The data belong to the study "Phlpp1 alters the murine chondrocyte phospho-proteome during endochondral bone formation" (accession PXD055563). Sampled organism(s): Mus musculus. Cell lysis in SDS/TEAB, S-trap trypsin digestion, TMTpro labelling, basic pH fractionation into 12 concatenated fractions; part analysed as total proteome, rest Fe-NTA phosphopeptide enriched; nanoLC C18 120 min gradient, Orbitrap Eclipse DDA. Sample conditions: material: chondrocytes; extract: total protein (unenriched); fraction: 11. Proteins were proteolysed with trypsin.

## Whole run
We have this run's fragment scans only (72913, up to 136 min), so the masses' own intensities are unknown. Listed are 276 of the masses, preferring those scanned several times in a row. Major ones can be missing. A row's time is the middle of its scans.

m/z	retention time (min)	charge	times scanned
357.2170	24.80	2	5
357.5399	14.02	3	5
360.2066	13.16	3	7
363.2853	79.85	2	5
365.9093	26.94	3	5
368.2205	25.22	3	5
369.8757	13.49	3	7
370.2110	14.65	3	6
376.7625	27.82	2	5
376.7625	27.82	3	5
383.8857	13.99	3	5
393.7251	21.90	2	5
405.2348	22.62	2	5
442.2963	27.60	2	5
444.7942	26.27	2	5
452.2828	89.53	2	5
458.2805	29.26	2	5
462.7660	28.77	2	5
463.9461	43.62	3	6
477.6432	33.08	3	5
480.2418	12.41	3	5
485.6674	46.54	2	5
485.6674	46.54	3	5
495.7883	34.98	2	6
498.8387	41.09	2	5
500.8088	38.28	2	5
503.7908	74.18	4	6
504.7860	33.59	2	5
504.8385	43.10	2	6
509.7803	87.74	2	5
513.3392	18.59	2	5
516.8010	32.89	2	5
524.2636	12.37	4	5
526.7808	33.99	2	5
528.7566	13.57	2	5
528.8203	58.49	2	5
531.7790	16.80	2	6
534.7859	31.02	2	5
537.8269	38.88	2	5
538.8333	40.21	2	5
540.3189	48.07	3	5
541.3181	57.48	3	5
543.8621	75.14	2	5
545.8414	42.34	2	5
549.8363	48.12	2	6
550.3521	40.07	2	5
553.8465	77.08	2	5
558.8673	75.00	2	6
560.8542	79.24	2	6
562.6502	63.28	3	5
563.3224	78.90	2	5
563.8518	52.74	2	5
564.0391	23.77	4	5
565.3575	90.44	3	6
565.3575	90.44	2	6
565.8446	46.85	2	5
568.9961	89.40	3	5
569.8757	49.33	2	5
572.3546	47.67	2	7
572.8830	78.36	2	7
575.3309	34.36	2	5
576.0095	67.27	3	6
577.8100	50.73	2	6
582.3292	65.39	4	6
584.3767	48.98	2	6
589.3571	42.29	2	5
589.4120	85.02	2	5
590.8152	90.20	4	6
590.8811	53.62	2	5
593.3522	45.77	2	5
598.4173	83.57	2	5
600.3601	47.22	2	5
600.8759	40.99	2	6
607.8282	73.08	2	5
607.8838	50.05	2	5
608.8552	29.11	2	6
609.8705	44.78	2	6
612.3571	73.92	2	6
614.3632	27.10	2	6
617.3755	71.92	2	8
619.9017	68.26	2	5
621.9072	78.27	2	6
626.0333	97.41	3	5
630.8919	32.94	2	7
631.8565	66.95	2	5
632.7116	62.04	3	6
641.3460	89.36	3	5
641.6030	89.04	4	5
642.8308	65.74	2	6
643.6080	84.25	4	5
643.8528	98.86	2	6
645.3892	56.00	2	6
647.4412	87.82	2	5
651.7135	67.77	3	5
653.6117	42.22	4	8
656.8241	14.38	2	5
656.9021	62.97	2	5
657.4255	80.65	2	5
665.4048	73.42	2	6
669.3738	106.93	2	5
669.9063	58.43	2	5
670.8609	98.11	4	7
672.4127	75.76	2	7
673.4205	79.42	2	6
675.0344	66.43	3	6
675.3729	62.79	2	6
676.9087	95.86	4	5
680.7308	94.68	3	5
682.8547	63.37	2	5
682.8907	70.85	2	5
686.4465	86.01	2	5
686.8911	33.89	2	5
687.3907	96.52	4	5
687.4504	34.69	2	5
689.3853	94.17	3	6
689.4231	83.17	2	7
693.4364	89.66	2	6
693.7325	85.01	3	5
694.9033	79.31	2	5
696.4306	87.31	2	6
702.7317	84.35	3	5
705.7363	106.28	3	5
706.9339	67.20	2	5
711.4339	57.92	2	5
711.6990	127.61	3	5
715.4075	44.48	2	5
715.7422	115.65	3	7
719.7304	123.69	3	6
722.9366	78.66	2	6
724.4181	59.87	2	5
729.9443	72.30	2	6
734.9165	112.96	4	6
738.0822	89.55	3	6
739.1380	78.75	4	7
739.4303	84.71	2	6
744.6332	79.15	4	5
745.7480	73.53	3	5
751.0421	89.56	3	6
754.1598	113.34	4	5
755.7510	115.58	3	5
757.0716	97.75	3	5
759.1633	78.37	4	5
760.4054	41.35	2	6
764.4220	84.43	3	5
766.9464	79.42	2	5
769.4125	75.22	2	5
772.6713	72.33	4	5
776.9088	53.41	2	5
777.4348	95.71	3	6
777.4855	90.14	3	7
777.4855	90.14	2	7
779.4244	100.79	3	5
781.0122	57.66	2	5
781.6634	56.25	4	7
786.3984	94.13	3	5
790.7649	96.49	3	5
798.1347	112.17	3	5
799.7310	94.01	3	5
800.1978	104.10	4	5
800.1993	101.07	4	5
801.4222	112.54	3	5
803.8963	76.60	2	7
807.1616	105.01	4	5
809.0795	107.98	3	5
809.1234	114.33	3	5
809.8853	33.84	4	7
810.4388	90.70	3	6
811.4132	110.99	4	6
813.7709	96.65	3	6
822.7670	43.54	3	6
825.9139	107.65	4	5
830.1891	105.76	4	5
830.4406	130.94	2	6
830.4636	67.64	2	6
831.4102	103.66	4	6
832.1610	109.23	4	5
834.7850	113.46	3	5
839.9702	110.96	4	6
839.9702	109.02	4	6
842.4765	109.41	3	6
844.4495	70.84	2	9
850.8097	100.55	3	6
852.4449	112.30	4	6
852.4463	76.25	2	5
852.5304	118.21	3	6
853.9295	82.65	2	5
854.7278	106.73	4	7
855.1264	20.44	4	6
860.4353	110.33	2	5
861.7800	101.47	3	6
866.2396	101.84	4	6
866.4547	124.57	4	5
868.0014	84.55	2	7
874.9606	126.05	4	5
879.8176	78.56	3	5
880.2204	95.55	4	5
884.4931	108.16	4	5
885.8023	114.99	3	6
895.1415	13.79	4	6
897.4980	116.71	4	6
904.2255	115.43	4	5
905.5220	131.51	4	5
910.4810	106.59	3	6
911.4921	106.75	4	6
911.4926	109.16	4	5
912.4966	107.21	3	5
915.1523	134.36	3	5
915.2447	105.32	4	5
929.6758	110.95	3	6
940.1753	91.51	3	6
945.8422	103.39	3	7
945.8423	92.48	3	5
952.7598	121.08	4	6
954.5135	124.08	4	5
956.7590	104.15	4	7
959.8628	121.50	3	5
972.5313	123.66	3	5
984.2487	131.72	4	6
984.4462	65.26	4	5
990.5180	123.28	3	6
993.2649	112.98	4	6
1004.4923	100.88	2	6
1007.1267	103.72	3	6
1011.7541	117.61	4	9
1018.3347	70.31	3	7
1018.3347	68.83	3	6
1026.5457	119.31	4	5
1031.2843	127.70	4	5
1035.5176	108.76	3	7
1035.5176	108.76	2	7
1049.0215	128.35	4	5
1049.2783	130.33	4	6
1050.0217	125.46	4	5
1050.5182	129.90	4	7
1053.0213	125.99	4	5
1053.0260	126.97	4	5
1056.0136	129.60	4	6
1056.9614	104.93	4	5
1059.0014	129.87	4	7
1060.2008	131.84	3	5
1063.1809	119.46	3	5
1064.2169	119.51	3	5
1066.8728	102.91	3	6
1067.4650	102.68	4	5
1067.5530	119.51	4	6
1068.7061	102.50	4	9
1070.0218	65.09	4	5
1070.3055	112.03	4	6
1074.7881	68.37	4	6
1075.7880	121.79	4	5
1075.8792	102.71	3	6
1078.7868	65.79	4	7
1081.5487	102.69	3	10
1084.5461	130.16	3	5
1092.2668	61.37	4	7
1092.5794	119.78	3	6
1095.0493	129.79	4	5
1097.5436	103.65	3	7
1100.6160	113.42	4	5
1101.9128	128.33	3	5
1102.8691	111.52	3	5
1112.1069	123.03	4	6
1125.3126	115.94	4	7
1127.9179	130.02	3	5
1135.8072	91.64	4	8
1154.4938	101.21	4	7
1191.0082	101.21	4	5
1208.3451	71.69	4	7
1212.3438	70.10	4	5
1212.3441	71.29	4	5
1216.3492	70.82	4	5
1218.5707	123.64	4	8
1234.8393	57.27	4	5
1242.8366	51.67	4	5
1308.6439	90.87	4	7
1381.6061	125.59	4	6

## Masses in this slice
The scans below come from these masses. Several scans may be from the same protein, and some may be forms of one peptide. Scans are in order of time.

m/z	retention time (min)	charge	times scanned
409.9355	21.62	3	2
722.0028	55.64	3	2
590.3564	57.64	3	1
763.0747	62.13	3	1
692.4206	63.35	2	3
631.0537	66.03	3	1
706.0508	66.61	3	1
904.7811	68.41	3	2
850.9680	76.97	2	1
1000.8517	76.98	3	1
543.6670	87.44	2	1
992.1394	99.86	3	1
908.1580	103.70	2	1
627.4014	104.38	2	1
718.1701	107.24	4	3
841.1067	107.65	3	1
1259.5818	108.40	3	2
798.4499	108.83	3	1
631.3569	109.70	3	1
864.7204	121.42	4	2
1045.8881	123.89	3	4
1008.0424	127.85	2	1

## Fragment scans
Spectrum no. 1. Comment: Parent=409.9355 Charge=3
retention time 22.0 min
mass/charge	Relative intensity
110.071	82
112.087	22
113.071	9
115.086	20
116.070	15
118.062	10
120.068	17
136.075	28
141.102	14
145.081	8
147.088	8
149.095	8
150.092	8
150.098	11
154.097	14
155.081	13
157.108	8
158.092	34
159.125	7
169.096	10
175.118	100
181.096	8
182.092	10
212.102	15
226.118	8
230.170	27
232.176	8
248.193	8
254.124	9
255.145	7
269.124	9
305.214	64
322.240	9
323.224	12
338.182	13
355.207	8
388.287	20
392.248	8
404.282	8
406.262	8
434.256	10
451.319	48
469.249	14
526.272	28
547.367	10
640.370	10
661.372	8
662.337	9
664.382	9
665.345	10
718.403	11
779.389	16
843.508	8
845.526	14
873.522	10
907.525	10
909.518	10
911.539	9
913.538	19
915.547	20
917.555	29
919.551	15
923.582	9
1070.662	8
Labelled peaks: -
Rank 1: unidentified

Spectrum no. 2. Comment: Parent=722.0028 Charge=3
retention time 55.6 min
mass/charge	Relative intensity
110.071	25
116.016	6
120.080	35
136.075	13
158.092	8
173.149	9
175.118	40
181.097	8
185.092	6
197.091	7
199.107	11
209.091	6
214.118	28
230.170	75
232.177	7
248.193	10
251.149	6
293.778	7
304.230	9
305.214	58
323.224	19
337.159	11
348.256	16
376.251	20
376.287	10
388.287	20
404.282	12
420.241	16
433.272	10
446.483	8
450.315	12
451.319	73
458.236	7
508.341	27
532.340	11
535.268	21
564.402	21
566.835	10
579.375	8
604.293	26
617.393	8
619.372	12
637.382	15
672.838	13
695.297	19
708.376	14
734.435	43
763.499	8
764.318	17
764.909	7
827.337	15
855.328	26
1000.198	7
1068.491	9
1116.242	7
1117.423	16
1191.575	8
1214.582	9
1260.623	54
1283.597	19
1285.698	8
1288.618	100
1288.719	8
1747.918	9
Labelled peaks: 120.08 [Imm-F]; 305.21 [cleaved tag]; 420.24 [b1]; 451.32 [y1]; 508.34 [y2]; 535.27 [b2]; 619.37 [y3-H2O]; 637.38 [y3]; 695.30 [b3]; 734.44 [y4]; 827.34 [a4]; 855.33 [b4]; 1117.42 [b6]
Rank 1: [+304.2071]-DDC[+57.0215]C[+57.0215]FDANQPEGK[+304.2071], probability 0.99
From: Disintegrin and metalloproteinase domain-containing protein 10 (Adam10, O35598)

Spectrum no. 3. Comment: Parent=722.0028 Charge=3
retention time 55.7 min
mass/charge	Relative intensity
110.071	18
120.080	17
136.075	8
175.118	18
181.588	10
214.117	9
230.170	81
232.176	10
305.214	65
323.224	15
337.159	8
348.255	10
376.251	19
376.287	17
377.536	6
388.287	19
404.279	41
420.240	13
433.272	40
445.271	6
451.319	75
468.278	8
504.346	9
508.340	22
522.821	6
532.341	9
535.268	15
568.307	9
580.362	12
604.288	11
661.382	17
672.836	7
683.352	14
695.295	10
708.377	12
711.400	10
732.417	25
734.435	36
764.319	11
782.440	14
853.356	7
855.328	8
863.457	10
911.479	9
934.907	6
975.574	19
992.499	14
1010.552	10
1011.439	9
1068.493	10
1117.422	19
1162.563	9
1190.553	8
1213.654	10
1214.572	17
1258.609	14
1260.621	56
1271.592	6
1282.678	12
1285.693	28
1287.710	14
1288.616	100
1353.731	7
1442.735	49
Same precursor as scan 2 and at about the same time. Shared peaks include that scan's b1, b2, b3, b4, b6, y1, y2 and y4.
Labelled peaks: 120.08 [Imm-F]; 305.21 [cleaved tag]; 420.24 [b1]; 451.32 [y1]; 508.34 [y2]; 535.27 [b2]; 695.30 [b3]; 734.44 [y4]; 855.33 [b4]; 1117.42 [b6]
Rank 1: [+304.2071]-DDC[+57.0215]C[+57.0215]FDANQPEGK[+304.2071], probability 0.99
From: Disintegrin and metalloproteinase domain-containing protein 10 (Adam10, O35598)

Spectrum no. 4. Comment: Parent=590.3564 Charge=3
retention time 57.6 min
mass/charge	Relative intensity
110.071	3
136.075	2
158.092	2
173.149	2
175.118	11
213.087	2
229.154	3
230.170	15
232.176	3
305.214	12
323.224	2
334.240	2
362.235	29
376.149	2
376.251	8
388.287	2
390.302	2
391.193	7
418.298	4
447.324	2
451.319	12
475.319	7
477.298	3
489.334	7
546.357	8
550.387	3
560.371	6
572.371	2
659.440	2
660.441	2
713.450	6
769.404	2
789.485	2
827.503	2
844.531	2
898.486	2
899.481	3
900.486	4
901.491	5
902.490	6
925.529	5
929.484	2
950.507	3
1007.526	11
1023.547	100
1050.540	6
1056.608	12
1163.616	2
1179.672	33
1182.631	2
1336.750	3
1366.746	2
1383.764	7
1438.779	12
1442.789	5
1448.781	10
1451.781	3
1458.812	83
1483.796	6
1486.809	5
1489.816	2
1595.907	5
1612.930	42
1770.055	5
Labelled peaks: 136.08 [Imm-Y]; 305.21 [cleaved tag]; 376.25 [b1]; 451.32 [y1]; 489.33 [b2]; 550.39 [y2]; 560.37 [b3]; 713.45 [y3]; 827.50 [b5-NH3]; 844.53 [b5]; 925.53 [y5]; 1056.61 [b7]
Rank 1: [+304.2071]-ALAQRPDYVK[+304.2071], probability 0.90
From: Anaphase-promoting complex subunit 7 (Anapc7, Q9WVM3)

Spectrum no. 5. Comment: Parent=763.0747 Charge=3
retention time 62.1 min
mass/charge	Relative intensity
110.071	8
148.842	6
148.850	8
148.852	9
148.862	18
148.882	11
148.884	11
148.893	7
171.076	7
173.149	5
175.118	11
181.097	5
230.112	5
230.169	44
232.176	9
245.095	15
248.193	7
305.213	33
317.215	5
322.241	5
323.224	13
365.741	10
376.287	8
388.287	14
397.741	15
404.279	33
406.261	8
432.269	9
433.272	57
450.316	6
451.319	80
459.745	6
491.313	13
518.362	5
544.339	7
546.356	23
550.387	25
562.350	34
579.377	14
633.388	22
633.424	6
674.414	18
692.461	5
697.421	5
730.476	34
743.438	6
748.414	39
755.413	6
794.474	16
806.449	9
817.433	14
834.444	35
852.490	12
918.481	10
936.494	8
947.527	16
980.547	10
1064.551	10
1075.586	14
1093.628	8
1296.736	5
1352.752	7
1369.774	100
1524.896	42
Labelled peaks: 230.11 [int SAA]; 305.21 [cleaved tag]; 365.74 [y4-CH4SO^2]; 376.29 [a1]; 397.74 [y4^2]; 404.28 [b1]; 451.32 [y1]; 491.31 [b2]; 544.34 [b3-H2O]; 550.39 [y2]; 562.35 [b3]; 633.39 [b4]; 633.42 [y3-CH4SO]; 697.42 [y3]; 730.48 [y4-CH4SO]; 748.41 [b5]; 794.47 [y4]; 817.43 [b6-H2O]; 918.48 [b7-H2O]; 936.49 [b7]; 1064.55 [b8]
Rank 1: [+304.2071]-VSAADSTQVDGGTPM[+15.9949]VK[+304.2071], probability 0.99
From: Band 4.1-like protein 1 (Epb41l1, Q9Z2H5)

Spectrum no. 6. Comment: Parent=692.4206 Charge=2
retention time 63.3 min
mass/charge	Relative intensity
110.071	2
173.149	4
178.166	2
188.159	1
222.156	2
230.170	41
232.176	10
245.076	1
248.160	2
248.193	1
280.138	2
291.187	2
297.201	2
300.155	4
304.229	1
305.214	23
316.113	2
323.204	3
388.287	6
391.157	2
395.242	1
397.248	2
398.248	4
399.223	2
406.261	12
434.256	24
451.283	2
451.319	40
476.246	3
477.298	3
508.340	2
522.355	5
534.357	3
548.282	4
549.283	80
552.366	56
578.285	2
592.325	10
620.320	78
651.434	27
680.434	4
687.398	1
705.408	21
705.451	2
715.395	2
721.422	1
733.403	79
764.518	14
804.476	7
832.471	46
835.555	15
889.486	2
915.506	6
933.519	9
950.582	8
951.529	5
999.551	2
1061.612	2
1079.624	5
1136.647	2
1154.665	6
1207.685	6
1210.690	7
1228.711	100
Labelled peaks: 300.16 [int DAL]; 305.21 [cleaved tag]; 399.22 [int DALV]; 406.26 [a1]; 434.26 [b1]; 451.32 [y1]; 534.36 [y2-H2O]; 549.28 [b2]; 552.37 [y2]; 592.33 [a3]; 620.32 [b3]; 651.43 [y3]; 705.41 [a4]; 715.40 [b4-H2O]; 733.40 [b4]; 764.52 [y4]; 804.48 [a5]; 832.47 [b5]; 835.56 [y5]; 915.51 [b6-H2O]; 933.52 [b6]; 950.58 [y6]
Rank 1: [+304.2071]-EDALVTK[+304.2071], probability 0.99
From: rRNA 2'-O-methyltransferase fibrillarin (Fbl, P35550)

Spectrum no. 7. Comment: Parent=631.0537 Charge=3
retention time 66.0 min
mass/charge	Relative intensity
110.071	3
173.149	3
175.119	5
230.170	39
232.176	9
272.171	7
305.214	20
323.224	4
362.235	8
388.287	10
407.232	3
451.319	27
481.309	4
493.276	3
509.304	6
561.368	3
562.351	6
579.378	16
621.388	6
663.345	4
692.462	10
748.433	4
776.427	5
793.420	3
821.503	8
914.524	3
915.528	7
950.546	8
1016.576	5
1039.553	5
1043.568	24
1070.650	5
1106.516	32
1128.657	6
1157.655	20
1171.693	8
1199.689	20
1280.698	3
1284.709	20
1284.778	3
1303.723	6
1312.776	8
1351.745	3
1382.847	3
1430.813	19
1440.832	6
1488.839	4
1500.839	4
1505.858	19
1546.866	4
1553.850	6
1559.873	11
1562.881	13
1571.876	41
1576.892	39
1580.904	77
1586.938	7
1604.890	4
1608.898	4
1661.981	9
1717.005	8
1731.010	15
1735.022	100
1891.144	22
Labelled peaks: 305.21 [cleaved tag]; 362.24 [b1]; 451.32 [y1]; 481.31 [a2]; 509.30 [b2]; 561.37 [y2-H2O]; 562.35 [y2-NH3]; 579.38 [y2]; 692.46 [y3]; 821.50 [y4]; 950.55 [y5]; 1070.65 [b4]; 1171.69 [a5]; 1199.69 [b5]; 1284.78 [a6]; 1312.78 [b6]; 1382.85 [y6]; 1440.83 [b7]; 1891.14 [precursor]
Rank 1: [+304.2071]-GFK[+304.2071]EEIQK[+304.2071], probability 0.99
From: Bcl-2-associated transcription factor 1 (Bclaf1, Q8K019)

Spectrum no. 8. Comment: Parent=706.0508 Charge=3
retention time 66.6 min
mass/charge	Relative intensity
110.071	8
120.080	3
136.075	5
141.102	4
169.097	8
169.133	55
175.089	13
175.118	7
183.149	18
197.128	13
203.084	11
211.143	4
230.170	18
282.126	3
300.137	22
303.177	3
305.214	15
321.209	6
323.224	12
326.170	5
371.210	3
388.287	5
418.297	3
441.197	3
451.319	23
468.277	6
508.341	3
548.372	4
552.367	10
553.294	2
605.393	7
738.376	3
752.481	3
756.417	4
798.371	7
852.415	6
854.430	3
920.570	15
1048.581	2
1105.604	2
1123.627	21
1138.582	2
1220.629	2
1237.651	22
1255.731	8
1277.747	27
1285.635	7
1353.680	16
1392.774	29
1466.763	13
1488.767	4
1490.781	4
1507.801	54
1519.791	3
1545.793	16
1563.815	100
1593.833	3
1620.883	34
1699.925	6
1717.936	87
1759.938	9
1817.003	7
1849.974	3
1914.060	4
Labelled peaks: 141.10 [int AP-CO]; 169.10 [int AP]; 169.13 [int PV-CO]; 175.09 [a2]; 183.15 [int PL-CO]; 197.13 [int PV]; 203.08 [b2]; 211.14 [int PL]; 282.13 [b3-H2O]; 300.14 [b3]; 305.21 [cleaved tag]; 326.17 [int PLD]; 441.20 [int PLDD]; 451.32 [y1]; 552.37 [y2]; 752.48 [y4]; 920.57 [y6]; 1277.75 [y9]; 1392.77 [y10]; 1490.78 [y11-NH3]; 1507.80 [y11]; 1620.88 [y12]; 1699.93 [y13-H2O]; 1717.94 [y13]; 1817.00 [y14]; 1914.06 [y15]
Rank 1: MAPVPLDDSNRPASLTK[+304.2071], probability 0.99
From: Bcl-2-associated transcription factor 1 (Bclaf1, Q8K019)

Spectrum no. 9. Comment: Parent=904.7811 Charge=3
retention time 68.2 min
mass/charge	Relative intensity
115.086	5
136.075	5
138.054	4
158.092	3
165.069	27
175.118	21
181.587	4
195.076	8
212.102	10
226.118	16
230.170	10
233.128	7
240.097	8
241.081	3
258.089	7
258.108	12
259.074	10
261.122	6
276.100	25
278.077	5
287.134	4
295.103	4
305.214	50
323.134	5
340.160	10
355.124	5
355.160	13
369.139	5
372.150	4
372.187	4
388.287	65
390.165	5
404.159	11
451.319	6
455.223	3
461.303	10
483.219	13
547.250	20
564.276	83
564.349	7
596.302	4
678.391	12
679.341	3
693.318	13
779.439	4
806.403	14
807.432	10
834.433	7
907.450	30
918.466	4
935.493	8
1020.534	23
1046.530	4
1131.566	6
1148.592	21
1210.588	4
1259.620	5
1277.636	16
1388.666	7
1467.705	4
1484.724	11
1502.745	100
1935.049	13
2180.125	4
Labelled peaks: 136.08 [Imm-Y]; 158.09 [y1-NH3]; 175.12 [y1]; 212.10 [b2-CH4SO]; 226.12 [int PQ]; 233.13 [int PY-CO]; 240.10 [int QE-H2O]; 258.09 [b2-H2O]; 258.11 [int QE]; 259.07 [b2-NH3]; 261.12 [int PY]; 276.10 [b2]; 287.13 [y2-NH3]; 305.21 [cleaved tag]; 340.16 [b3-CH4SO]; 355.16 [int PQE]; 372.15 [int QEN]; 390.17 [int EPY]; 404.16 [b3]; 483.22 [int PQEQ]; 547.25 [y4-NH3]; 564.28 [y4]; 564.35 [int MK[+304.2071]]; 596.30 [int PQEQL]; 678.39 [int NMK[+304.2071]]; 693.32 [y5]; 806.40 [y6]; 807.43 [int ENMK[+304.2071]]; 907.45 [y7]; 1020.53 [y8]; 1131.57 [y9-NH3]; 1148.59 [y9]; 1210.59 [b7]; 1259.62 [y10-H2O]; 1277.64 [y10]; 1388.67 [y11-NH3]; 1484.72 [y12-H2O]; 1502.75 [y12]; 1935.05 [y13]; 2180.13 [y15]
Rank 1: M[+15.9949]QQENMK[+304.2071]PQEQLTLEPYER, probability 0.99
From: rRNA 2'-O-methyltransferase fibrillarin (Fbl, P35550)

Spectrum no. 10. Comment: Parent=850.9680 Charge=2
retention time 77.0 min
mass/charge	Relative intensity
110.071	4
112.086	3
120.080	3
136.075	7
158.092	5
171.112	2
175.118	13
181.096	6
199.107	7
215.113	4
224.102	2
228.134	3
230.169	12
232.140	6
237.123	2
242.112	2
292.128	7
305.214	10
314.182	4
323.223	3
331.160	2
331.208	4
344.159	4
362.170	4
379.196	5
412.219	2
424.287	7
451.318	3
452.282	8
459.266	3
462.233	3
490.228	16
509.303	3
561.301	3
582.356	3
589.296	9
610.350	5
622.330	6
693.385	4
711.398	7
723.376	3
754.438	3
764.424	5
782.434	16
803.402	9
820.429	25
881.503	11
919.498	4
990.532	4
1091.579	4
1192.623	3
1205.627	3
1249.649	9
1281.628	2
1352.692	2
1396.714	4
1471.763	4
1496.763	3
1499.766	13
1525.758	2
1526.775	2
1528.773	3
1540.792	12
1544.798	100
Labelled peaks: 112.09 [Imm-R-NH3]; 120.08 [Imm-F]; 136.08 [Imm-Y]; 158.09 [y1-NH3]; 171.11 [int AV]; 175.12 [y1]; 181.10 [int PT-H2O]; 199.11 [int PT]; 215.11 [y2-NH3]; 228.13 [int QV]; 232.14 [y2]; 292.13 [int YQ]; 305.21 [cleaved tag]; 314.18 [y3-NH3]; 331.16 [int GTTA]; 331.21 [y3]; 344.16 [int PTY-H2O]; 362.17 [int PTY]; 424.29 [a1]; 452.28 [b1]; 459.27 [y4]; 490.23 [int PTYQ]; 509.30 [b2]; 582.36 [a3]; 589.30 [int PTYQV]; 610.35 [b3]; 622.33 [y5]; 693.39 [b4-H2O]; 711.40 [b4]; 723.38 [y6]; 754.44 [a5]; 764.42 [b5-H2O]; 782.43 [b5]; 803.40 [y7-NH3]; 820.43 [y7]; 881.50 [b6]; 919.50 [y8]; 990.53 [y9]; 1091.58 [y10]; 1192.62 [y11]; 1249.65 [y12]
Rank 1: [+304.2071]-FGTTAVPTYQVGR, probability 0.99
From: Pseudouridylate synthase 7 homolog (Pus7, Q91VU7)

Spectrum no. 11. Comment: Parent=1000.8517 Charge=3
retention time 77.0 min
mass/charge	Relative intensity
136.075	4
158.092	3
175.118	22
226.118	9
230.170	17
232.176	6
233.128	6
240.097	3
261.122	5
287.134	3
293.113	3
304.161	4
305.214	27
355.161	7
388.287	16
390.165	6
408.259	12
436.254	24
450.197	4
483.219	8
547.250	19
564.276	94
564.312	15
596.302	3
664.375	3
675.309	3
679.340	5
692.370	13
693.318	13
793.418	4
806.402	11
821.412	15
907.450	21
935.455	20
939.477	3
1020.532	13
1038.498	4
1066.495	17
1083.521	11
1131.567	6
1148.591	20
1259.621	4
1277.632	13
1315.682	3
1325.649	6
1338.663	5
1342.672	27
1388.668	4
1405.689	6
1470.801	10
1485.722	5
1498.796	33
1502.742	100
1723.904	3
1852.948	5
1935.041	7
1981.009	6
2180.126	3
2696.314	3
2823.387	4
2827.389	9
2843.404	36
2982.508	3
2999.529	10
Compared with scan 9, the neutral mass is about 288.21 Da heavier. Shared peaks include scan 9's y6, y7, y8, y9, y10, y12, y13 and y15. Shifted by that mass: scan 9's b2 to 564.31, b3 to 692.37, b7 to 1498.80.
Labelled peaks: 136.08 [Imm-Y]; 158.09 [y1-NH3]; 175.12 [y1]; 226.12 [int PQ]; 233.13 [int PY-CO]; 261.12 [int PY]; 287.13 [y2-NH3]; 293.11 [int YE]; 304.16 [y2]; 305.21 [cleaved tag]; 355.16 [int PQE]; 390.17 [int EPY]; 408.26 [a1]; 436.25 [b1]; 450.20 [y3-NH3]; 483.22 [int PQEQ]; 547.25 [y4-NH3]; 564.28 [y4]; 564.31 [b2]; 596.30 [int PQEQL]; 664.38 [a3]; 675.31 [y5-H2O]; 692.37 [b3]; 693.32 [y5]; 793.42 [a4]; 806.40 [y6]; 821.41 [b4]; 907.45 [y7]; 935.46 [b5]; 1020.53 [y8]; 1038.50 [a6]; 1066.50 [b6]; 1131.57 [y9-NH3]; 1148.59 [y9]; 1259.62 [y10-H2O]; 1277.63 [y10]; 1388.67 [y11-NH3]; 1405.69 [y11]; 1470.80 [a7]; 1485.72 [y12-NH3]; 1498.80 [b7]; 1502.74 [y12]; 1723.90 [b9]; 1852.95 [b10]; 1935.04 [y13]; 1981.01 [b11]; 2180.13 [y15]
Rank 1: [+304.2071]-MQQENMK[+304.2071]PQEQLTLEPYER, probability 0.99
From: rRNA 2'-O-methyltransferase fibrillarin (Fbl, P35550)

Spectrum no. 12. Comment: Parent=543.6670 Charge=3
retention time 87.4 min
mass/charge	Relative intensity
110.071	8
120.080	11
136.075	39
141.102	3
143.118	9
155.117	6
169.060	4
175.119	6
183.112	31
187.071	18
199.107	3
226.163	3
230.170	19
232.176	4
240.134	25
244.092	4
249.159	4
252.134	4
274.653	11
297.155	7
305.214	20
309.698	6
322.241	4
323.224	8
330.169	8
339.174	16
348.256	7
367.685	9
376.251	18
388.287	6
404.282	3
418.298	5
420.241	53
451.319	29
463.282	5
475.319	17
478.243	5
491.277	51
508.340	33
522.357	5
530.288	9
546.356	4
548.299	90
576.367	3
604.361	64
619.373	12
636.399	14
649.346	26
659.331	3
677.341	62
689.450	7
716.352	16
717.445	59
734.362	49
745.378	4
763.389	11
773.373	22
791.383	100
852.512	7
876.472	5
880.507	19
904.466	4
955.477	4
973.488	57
Labelled peaks: 136.08 [Imm-Y]; 226.16 [y1^2]; 305.21 [cleaved tag]; 348.26 [a1]; 376.25 [b1]; 451.32 [y1]; 475.32 [b2]; 508.34 [y2]; 576.37 [a3]; 604.36 [b3]; 619.37 [y3-NH3]; 636.40 [y3]; 689.45 [a4]; 717.45 [b4]; 852.51 [a5]; 880.51 [b5]
Rank 1: [+304.2071]-AVELYIQGK[+304.2071], probability 0.99
From: Voltage-dependent calcium channel subunit alpha-2/delta-1 (Cacna2d1, O08532)

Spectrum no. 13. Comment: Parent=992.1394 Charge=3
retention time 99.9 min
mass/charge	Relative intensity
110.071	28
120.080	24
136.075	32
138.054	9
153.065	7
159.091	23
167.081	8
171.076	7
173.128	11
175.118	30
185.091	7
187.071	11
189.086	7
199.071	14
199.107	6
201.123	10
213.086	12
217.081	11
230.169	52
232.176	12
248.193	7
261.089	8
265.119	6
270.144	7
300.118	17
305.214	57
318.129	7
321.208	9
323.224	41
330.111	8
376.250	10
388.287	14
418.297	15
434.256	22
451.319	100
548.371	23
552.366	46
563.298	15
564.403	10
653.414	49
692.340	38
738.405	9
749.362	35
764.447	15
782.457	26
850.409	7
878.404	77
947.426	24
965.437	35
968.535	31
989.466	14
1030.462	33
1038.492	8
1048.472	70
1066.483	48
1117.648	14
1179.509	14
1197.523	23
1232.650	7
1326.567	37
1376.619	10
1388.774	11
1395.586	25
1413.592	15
Labelled peaks: 136.08 [Imm-Y]; 159.09 [Imm-W]; 171.08 [int ST-H2O]; 173.13 [int SL-CO]; 187.07 [int EG]; 189.09 [int ST]; 199.07 [int ES-H2O]; 201.12 [int SL]; 217.08 [int ES]; 261.09 [int ME]; 265.12 [int TY]; 300.12 [int EST-H2O]; 305.21 [cleaved tag]; 318.13 [int EST]; 434.26 [b1]; 451.32 [y1]; 552.37 [y2]; 563.30 [b2]; 653.41 [y3]; 692.34 [b3]; 749.36 [b4]; 764.45 [y4-H2O]; 782.46 [y4]; 850.41 [a5]; 878.40 [b5]; 947.43 [b6-H2O]; 965.44 [b6]; 968.54 [y5]; 1038.49 [a7]; 1048.47 [b7-H2O]; 1066.48 [b7]; 1179.51 [b8-H2O]; 1197.52 [b8]; 1232.65 [y7]; 1326.57 [b9]; 1395.59 [b10-H2O]; 1413.59 [b10]
Rank 1: [+304.2071]-EEEGESTMESLSETYWETTK[+304.2071], probability 0.99
From: Tripeptidyl-peptidase 2 (Tpp2, Q64514)

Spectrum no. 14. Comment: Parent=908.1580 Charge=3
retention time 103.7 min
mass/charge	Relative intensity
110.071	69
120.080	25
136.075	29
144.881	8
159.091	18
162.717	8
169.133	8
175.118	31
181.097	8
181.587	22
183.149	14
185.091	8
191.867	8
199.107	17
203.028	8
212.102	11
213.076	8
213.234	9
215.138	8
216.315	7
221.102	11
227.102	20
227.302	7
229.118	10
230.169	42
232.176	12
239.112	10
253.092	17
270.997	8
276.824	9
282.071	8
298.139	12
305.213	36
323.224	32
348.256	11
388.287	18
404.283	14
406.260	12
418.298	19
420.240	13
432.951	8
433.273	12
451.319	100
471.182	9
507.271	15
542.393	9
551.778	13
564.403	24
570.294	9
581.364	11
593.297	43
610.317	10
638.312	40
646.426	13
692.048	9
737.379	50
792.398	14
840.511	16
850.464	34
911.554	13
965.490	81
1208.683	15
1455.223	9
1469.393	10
Labelled peaks: 110.07 [Imm-H]; 120.08 [Imm-F]; 181.10 [int PT-H2O]; 199.11 [int PT]; 215.14 [int TL]; 221.10 [int HT-H2O]; 227.10 [int PE]; 229.12 [int ID]; 239.11 [int HT]; 253.09 [int DH]; 298.14 [int PEA]; 305.21 [cleaved tag]; 420.24 [b1]; 451.32 [y1]; 507.27 [b2]; 551.78 [b7^2]; 564.40 [y2]; 593.30 [b8-H2O^2]; 610.32 [a3]; 638.31 [b3]; 737.38 [b4]; 840.51 [y4]; 850.46 [b5]; 911.55 [y5]; 965.49 [b6]; 1208.68 [y8]
Rank 1: [+304.2071]-DSMVIDHTLPTPEAAEFLK[+304.2071], probability 0.99
From: Lysine-specific demethylase 4A (Kdm4a, Q8BW72)

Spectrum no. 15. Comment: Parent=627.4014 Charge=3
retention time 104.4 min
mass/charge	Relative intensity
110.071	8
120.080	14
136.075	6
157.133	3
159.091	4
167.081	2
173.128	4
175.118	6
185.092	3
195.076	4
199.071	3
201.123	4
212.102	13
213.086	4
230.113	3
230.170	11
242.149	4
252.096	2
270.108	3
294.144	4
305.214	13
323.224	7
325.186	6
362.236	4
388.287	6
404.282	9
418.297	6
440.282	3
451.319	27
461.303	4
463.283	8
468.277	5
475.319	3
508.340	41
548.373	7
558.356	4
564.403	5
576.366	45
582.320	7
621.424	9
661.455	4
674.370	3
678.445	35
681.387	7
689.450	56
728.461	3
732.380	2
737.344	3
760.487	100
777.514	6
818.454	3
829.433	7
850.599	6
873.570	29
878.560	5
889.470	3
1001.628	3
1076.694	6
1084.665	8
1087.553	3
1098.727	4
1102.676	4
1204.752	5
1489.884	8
Labelled peaks: 173.13 [int TV-CO]; 201.12 [int TV]; 212.10 [int QT-H2O]; 230.11 [int QT]; 242.15 [int IQ]; 305.21 [cleaved tag]; 362.24 [b1]; 451.32 [y1]; 463.28 [b2]; 508.34 [y2]; 548.37 [a3]; 558.36 [b3-H2O]; 576.37 [b3]; 621.42 [y3]; 661.46 [a4]; 678.45 [y4]; 689.45 [b4]; 760.49 [b5]; 777.51 [y5]; 873.57 [b6]; 878.56 [y6]; 1001.63 [b7]; 1084.67 [b8-H2O]; 1102.68 [b8]
Rank 1: [+304.2071]-GTLIAIQTVGLGK[+304.2071] as its M+1 isotope, probability 0.99
From: Histone-lysine N-methyltransferase SETDB1 (Setdb1, O88974)

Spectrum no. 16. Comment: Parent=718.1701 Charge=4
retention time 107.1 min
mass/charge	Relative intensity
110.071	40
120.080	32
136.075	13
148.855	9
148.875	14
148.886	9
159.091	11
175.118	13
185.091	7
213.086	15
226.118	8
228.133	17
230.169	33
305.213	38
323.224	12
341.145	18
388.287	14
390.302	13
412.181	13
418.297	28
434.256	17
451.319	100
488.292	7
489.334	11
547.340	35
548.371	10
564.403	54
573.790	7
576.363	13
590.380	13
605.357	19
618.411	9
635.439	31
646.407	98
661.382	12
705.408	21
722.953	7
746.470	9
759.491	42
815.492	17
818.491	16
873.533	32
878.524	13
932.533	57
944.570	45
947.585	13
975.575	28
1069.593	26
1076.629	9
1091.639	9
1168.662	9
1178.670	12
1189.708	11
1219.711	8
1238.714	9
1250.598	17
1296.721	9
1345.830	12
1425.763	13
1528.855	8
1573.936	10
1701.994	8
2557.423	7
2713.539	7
Labelled peaks: 110.07 [Imm-H]; 136.08 [Imm-Y]; 305.21 [cleaved tag]; 390.30 [a1]; 418.30 [b1]; 451.32 [y1]; 489.33 [b2]; 548.37 [a3]; 576.36 [b3]; 705.41 [b4]; 722.95 [y7^2]; 818.49 [b5]; 932.53 [b6]; 1069.59 [b7]; 1168.66 [b8]; 1296.72 [b9]; 1345.83 [y6]; 1425.76 [b10]; 1573.94 [y8]; 1701.99 [y9]
Rank 1: [+304.2071]-LASELNHVQEVLEGYK[+304.2071]K[+304.2071], probability 0.99

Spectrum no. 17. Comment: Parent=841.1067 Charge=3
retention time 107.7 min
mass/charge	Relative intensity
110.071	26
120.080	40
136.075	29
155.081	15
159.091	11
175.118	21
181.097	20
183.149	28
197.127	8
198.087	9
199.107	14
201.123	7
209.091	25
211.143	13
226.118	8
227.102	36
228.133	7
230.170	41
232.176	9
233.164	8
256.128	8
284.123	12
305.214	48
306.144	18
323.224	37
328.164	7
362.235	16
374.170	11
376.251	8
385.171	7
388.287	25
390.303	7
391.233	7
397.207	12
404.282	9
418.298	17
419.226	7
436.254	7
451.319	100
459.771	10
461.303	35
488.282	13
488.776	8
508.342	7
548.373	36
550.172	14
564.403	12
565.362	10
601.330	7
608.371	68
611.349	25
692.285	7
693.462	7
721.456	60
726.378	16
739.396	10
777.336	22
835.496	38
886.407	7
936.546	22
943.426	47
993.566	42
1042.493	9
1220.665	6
Labelled peaks: 120.08 [Imm-F]; 155.08 [int GP]; 199.11 [int PE-CO]; 209.09 [int PE-H2O]; 227.10 [int PE]; 228.13 [int IN]; 256.13 [int TGP]; 284.12 [int GPE]; 305.21 [cleaved tag]; 362.24 [b1]; 374.17 [int PEF]; 385.17 [int TGPE]; 451.32 [y1]; 461.30 [b2]; 608.37 [b3]; 611.35 [y2]; 693.46 [a4]; 721.46 [b4]; 726.38 [y3]; 835.50 [b5]; 886.41 [y4]; 936.55 [b6]; 943.43 [y5]; 993.57 [b7]; 1042.49 [y6]
Rank 1: [+304.2071]-GVFINTGPEFLVGC[+57.0215]DC[+57.0215]K[+304.2071], probability 0.99
From: Histone-lysine N-methyltransferase SETDB1 (Setdb1, O88974)

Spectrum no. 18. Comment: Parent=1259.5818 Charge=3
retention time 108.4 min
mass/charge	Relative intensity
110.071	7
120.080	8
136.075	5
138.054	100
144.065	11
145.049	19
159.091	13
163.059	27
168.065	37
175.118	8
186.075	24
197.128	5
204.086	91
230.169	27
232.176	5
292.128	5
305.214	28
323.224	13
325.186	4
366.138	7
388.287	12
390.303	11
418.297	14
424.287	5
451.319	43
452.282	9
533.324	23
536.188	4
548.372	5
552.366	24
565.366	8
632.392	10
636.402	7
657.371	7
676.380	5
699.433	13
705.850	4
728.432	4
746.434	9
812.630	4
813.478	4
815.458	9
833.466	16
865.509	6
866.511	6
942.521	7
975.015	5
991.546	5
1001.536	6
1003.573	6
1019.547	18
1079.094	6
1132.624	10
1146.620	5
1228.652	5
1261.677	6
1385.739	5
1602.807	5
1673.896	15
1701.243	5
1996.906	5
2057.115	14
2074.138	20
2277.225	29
Labelled peaks: 120.08 [Imm-F]; 138.05 [HexNAc fragment oxonium]; 144.07 [HexNAc fragment oxonium]; 159.09 [Imm-W]; 168.07 [HexNAc-2H2O oxonium]; 186.08 [HexNAc-H2O oxonium]; 204.09 [HexNAc oxonium]; 305.21 [cleaved tag]; 366.14 [HexHexNAc oxonium]; 390.30 [a1]; 418.30 [b1]; 451.32 [y1]; 533.32 [b2]; 552.37 [y2]; 632.39 [b3]; 699.43 [y3]; 746.43 [b4]; 813.48 [y4]; 815.46 [b5-H2O]; 833.47 [b5]; 942.52 [y5]; 991.55 [a6]; 1001.54 [b6-H2O]; 1019.55 [b6]; 1132.62 [b7]; 1261.68 [b8]; 2074.14 [Y0]; 2277.23 [Y1]
Rank 1: [+304.2071]-IDVNSWIEN[+1702.5813]FTK[+304.2071], probability 0.90
From: Voltage-dependent calcium channel subunit alpha-2/delta-1 (Cacna2d1, O08532)

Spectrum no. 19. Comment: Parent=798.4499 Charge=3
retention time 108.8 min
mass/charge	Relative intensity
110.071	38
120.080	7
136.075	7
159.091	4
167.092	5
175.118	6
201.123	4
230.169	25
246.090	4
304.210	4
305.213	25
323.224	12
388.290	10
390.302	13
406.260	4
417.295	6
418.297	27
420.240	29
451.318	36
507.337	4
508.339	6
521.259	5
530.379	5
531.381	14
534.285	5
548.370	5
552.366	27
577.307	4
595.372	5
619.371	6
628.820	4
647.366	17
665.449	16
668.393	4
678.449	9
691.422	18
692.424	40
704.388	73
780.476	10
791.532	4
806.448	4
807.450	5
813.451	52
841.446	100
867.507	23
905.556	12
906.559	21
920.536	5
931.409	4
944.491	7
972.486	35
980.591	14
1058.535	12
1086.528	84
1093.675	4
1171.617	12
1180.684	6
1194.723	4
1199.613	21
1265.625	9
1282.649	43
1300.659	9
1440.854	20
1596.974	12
Labelled peaks: 110.07 [Imm-H]; 201.12 [int LS]; 246.09 [int MN]; 305.21 [cleaved tag]; 420.24 [b1]; 451.32 [y1]; 534.29 [b3]; 552.37 [y2]; 619.37 [a4]; 647.37 [b4]; 665.45 [y3]; 704.39 [b5]; 780.48 [y4]; 813.45 [a6]; 841.45 [b6]; 867.51 [y5]; 944.49 [a7]; 972.49 [b7]; 980.59 [y6]; 1058.54 [a8]; 1086.53 [b8]; 1093.68 [y7]; 1171.62 [a9]; 1194.72 [y8]; 1199.61 [b9]; 1282.65 [b10-H2O]; 1300.66 [b10]
Rank 1: [+304.2071]-N[+0.9840]GGLGHMNITLLSDITK[+304.2071], probability 0.99
From: Thioredoxin-dependent peroxide reductase, mitochondrial (Prdx3, P20108)

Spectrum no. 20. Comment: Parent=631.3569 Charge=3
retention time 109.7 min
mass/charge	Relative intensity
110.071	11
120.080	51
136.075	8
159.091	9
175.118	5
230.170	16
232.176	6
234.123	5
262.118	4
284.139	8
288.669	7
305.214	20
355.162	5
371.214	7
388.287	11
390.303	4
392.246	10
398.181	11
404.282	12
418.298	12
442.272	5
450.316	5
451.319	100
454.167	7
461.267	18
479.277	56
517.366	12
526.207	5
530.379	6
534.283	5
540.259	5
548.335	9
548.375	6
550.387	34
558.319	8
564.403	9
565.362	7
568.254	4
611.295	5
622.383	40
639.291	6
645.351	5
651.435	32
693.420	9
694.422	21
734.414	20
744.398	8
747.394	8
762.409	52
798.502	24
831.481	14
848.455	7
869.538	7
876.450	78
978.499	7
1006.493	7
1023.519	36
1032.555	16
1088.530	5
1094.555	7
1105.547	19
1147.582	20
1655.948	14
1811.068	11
Labelled peaks: 120.08 [Imm-F]; 159.09 [Imm-W]; 234.12 [int NF-CO]; 262.12 [int NF]; 284.14 [int PW]; 305.21 [cleaved tag]; 392.25 [b1]; 398.18 [int PWN]; 451.32 [y1]; 461.27 [b2-H2O]; 479.28 [b2]; 548.34 [a3]; 550.39 [y2]; 558.32 [b3-H2O]; 651.44 [y3]; 734.41 [a4]; 744.40 [b4-H2O]; 762.41 [b4]; 798.50 [y4]; 848.46 [a5]; 869.54 [y5]; 876.45 [b5]; 1006.49 [b6-NH3]; 1023.52 [b6]; 1094.56 [b7]
Rank 1: [+304.2071]-SSPWNFAFTVK[+304.2071], probability 0.99
From: Band 4.1-like protein 1 (Epb41l1, Q9Z2H5)

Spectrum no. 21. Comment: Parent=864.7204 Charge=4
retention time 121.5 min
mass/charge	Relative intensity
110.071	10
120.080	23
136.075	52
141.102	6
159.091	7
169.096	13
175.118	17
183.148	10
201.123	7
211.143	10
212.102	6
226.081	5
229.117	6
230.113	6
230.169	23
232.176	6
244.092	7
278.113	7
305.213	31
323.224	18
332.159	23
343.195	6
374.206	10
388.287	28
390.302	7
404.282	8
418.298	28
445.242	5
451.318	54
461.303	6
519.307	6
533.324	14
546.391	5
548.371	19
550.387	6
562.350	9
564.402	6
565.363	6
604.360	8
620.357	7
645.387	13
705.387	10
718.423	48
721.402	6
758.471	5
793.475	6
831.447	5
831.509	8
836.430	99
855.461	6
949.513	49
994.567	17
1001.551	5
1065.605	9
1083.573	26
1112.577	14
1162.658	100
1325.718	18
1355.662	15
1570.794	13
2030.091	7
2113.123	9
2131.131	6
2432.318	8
Labelled peaks: 136.08 [Imm-Y]; 141.10 [int PA-CO]; 169.10 [int PA]; 175.12 [y1]; 183.15 [int LP-CO]; 201.12 [int DI-CO]; 211.14 [int LP]; 226.08 [int NE-H2O]; 229.12 [int DI]; 244.09 [int NE]; 278.11 [int YN]; 305.21 [cleaved tag]; 332.16 [int YPA]; 374.21 [int YLP]; 390.30 [a1]; 418.30 [b1]; 445.24 [int PAYL]; 533.32 [b2]; 546.39 [int LK[+304.2071]]; 562.35 [int K[+304.2071]E]; 620.36 [b3]; 718.42 [y6]; 721.40 [b4]; 831.51 [y7]; 836.43 [b5]; 949.51 [b6]; 994.57 [y8]; 1065.61 [y9]; 1112.58 [b7]; 1162.66 [y10]; 1325.72 [y11]; 1355.66 [b9]; 2030.09 [b12]; 2113.12 [b13-H2O]; 2131.13 [b13]
Rank 1: [+304.2071]-LDSTDIYNELK[+304.2071]ETYPAYLPLYVAR, probability 0.99
From: Tripeptidyl-peptidase 2 (Tpp2, Q64514)

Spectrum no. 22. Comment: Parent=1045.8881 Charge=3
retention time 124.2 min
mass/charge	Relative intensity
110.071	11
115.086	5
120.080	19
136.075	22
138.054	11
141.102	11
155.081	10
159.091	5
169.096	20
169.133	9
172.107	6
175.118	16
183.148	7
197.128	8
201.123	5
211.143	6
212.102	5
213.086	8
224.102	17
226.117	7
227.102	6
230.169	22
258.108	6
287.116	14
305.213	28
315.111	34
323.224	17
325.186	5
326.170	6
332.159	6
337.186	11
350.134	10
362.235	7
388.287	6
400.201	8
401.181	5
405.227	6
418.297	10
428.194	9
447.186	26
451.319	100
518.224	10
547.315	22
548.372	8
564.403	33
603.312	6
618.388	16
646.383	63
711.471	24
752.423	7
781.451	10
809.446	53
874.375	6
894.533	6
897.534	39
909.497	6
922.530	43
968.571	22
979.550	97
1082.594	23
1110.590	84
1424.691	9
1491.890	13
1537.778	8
Labelled peaks: 120.08 [Imm-F]; 136.08 [Imm-Y]; 141.10 [int PA-CO]; 155.08 [int PG]; 169.10 [int PA]; 183.15 [int LP-CO]; 211.14 [int LP]; 258.11 [int AGE]; 305.21 [cleaved tag]; 315.11 [int PGC[+57.0215]]; 332.16 [int PAY]; 350.13 [int AYD]; 362.24 [b1]; 428.19 [int PGC[+57.0215]L]; 447.19 [int PAYD]; 451.32 [y1]; 518.22 [int PAYDA]; 547.32 [b3]; 564.40 [y2]; 618.39 [a4]; 646.38 [b4]; 711.47 [y3]; 781.45 [a5]; 809.45 [b5]; 894.53 [a6]; 897.53 [y5]; 922.53 [b6]; 968.57 [y6]; 979.55 [b7]; 1082.59 [a8]; 1110.59 [b8]; 1424.69 [b11]; 1537.78 [b12]
Rank 1: [+304.2071]-GQGVYLGMPGC[+57.0215]LPAYDALAGEFIK[+304.2071], probability 0.99
From: Endoplasmic reticulum resident protein 29 (Erp29, P57759)

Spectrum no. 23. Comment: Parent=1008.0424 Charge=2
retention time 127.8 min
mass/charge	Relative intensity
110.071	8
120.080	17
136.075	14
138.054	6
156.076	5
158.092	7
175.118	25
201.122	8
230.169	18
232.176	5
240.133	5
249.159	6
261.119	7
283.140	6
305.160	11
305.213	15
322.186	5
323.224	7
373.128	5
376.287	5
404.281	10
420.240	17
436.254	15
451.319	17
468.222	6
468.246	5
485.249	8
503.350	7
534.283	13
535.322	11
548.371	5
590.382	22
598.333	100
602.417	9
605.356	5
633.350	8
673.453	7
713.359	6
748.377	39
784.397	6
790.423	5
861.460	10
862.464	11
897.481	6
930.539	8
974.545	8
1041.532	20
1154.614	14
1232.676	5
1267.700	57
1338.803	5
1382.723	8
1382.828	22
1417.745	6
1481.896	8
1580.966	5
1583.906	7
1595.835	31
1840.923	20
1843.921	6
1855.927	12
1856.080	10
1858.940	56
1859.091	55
Labelled peaks: 120.08 [Imm-F]; 136.08 [Imm-Y]; 158.09 [y1-NH3]; 175.12 [y1]; 201.12 [int SL]; 305.16 [y2-NH3]; 305.21 [cleaved tag]; 322.19 [y2]; 420.24 [b1]; 468.22 [y3-NH3]; 485.25 [y3]; 534.28 [b2]; 598.33 [y4]; 605.36 [a3]; 633.35 [b3]; 713.36 [y5]; 748.38 [b4]; 784.40 [y6]; 861.46 [b5]; 862.46 [b5 iso1]; 897.48 [y7]; 974.55 [b6]; 1041.53 [y9]; 1154.61 [y10]; 1267.70 [y11]; 1382.72 [y12]; 1417.75 [b11]; 1595.84 [y14]
Rank 1: [+304.2071]-DNVDLLGSLADLYFR, probability 0.99
From: Anaphase-promoting complex subunit 7 (Anapc7, Q9WVM3)

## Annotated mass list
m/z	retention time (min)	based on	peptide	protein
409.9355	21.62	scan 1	unknown	-
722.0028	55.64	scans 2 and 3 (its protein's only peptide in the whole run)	[+304.2071]-DDC[+57.0215]C[+57.0215]FDANQPEGK[+304.2071]	Adam10 (rests on one peptide)
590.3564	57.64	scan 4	[+304.2071]-ALAQRPDYVK[+304.2071]	Anapc7
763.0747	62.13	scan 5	[+304.2071]-VSAADSTQVDGGTPM[+15.9949]VK[+304.2071]	Epb41l1
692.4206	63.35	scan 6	[+304.2071]-EDALVTK[+304.2071]	Fbl
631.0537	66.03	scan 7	[+304.2071]-GFK[+304.2071]EEIQK[+304.2071]	Bclaf1
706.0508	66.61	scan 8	MAPVPLDDSNRPASLTK[+304.2071]	Bclaf1
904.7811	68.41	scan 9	M[+15.9949]QQENMK[+304.2071]PQEQLTLEPYER	Fbl
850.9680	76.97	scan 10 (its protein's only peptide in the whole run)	[+304.2071]-FGTTAVPTYQVGR	Pus7 (rests on one peptide)
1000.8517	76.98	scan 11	[+304.2071]-MQQENMK[+304.2071]PQEQLTLEPYER	Fbl
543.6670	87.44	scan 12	[+304.2071]-AVELYIQGK[+304.2071]	Cacna2d1
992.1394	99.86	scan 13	[+304.2071]-EEEGESTMESLSETYWETTK[+304.2071]	Tpp2
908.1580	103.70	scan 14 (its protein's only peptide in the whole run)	[+304.2071]-DSMVIDHTLPTPEAAEFLK[+304.2071]	Kdm4a (rests on one peptide)
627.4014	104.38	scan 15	[+304.2071]-GTLIAIQTVGLGK[+304.2071] as its M+1 isotope	Setdb1
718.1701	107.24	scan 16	[+304.2071]-LASELNHVQEVLEGYK[+304.2071]K[+304.2071]	-
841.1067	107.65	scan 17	[+304.2071]-GVFINTGPEFLVGC[+57.0215]DC[+57.0215]K[+304.2071]	Setdb1
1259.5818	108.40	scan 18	[+304.2071]-IDVNSWIEN[+1702.5813]FTK[+304.2071]	Cacna2d1
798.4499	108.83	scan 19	[+304.2071]-N[+0.9840]GGLGHMNITLLSDITK[+304.2071]	Prdx3
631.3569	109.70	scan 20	[+304.2071]-SSPWNFAFTVK[+304.2071]	Epb41l1
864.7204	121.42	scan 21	[+304.2071]-LDSTDIYNELK[+304.2071]ETYPAYLPLYVAR	Tpp2
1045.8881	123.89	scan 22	[+304.2071]-GQGVYLGMPGC[+57.0215]LPAYDALAGEFIK[+304.2071]	Erp29
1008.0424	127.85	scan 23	[+304.2071]-DNVDLLGSLADLYFR	Anapc7

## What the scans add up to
- Scans 4 and 23: 2 peptides of Anaphase-promoting complex subunit 7 (Anapc7, Q9WVM3). These scans cover residues 235-249 and 434-443 of its 565 residues.
- Scans 5 and 20: 2 peptides of Band 4.1-like protein 1 (Epb41l1, Q9Z2H5). These scans cover residues 164-174 and 720-736 of its 879 residues.
- Scans 6, 9 and 11: 2 peptides of rRNA 2'-O-methyltransferase fibrillarin (Fbl, P35550). These scans cover residues 109-115 and 292-310 of its 327 residues.
- Scans 7 and 8: 2 peptides of Bcl-2-associated transcription factor 1 (Bclaf1, Q8K019). These scans cover residues 549-565 and 672-679 of its 919 residues.
- Scans 12 and 18: 2 peptides of Voltage-dependent calcium channel subunit alpha-2/delta-1 (Cacna2d1, O08532). These scans cover residues 797-805 and 816-827 of its 1103 residues.
- Scans 13 and 21: 2 peptides of Tripeptidyl-peptidase 2 (Tpp2, Q64514). These scans cover residues 1049-1072 and 1166-1185 of its 1262 residues.
- Scans 15 and 17: 2 peptides of Histone-lysine N-methyltransferase SETDB1 (Setdb1, O88974). These scans cover residues 216-228 and 733-749 of its 1307 residues.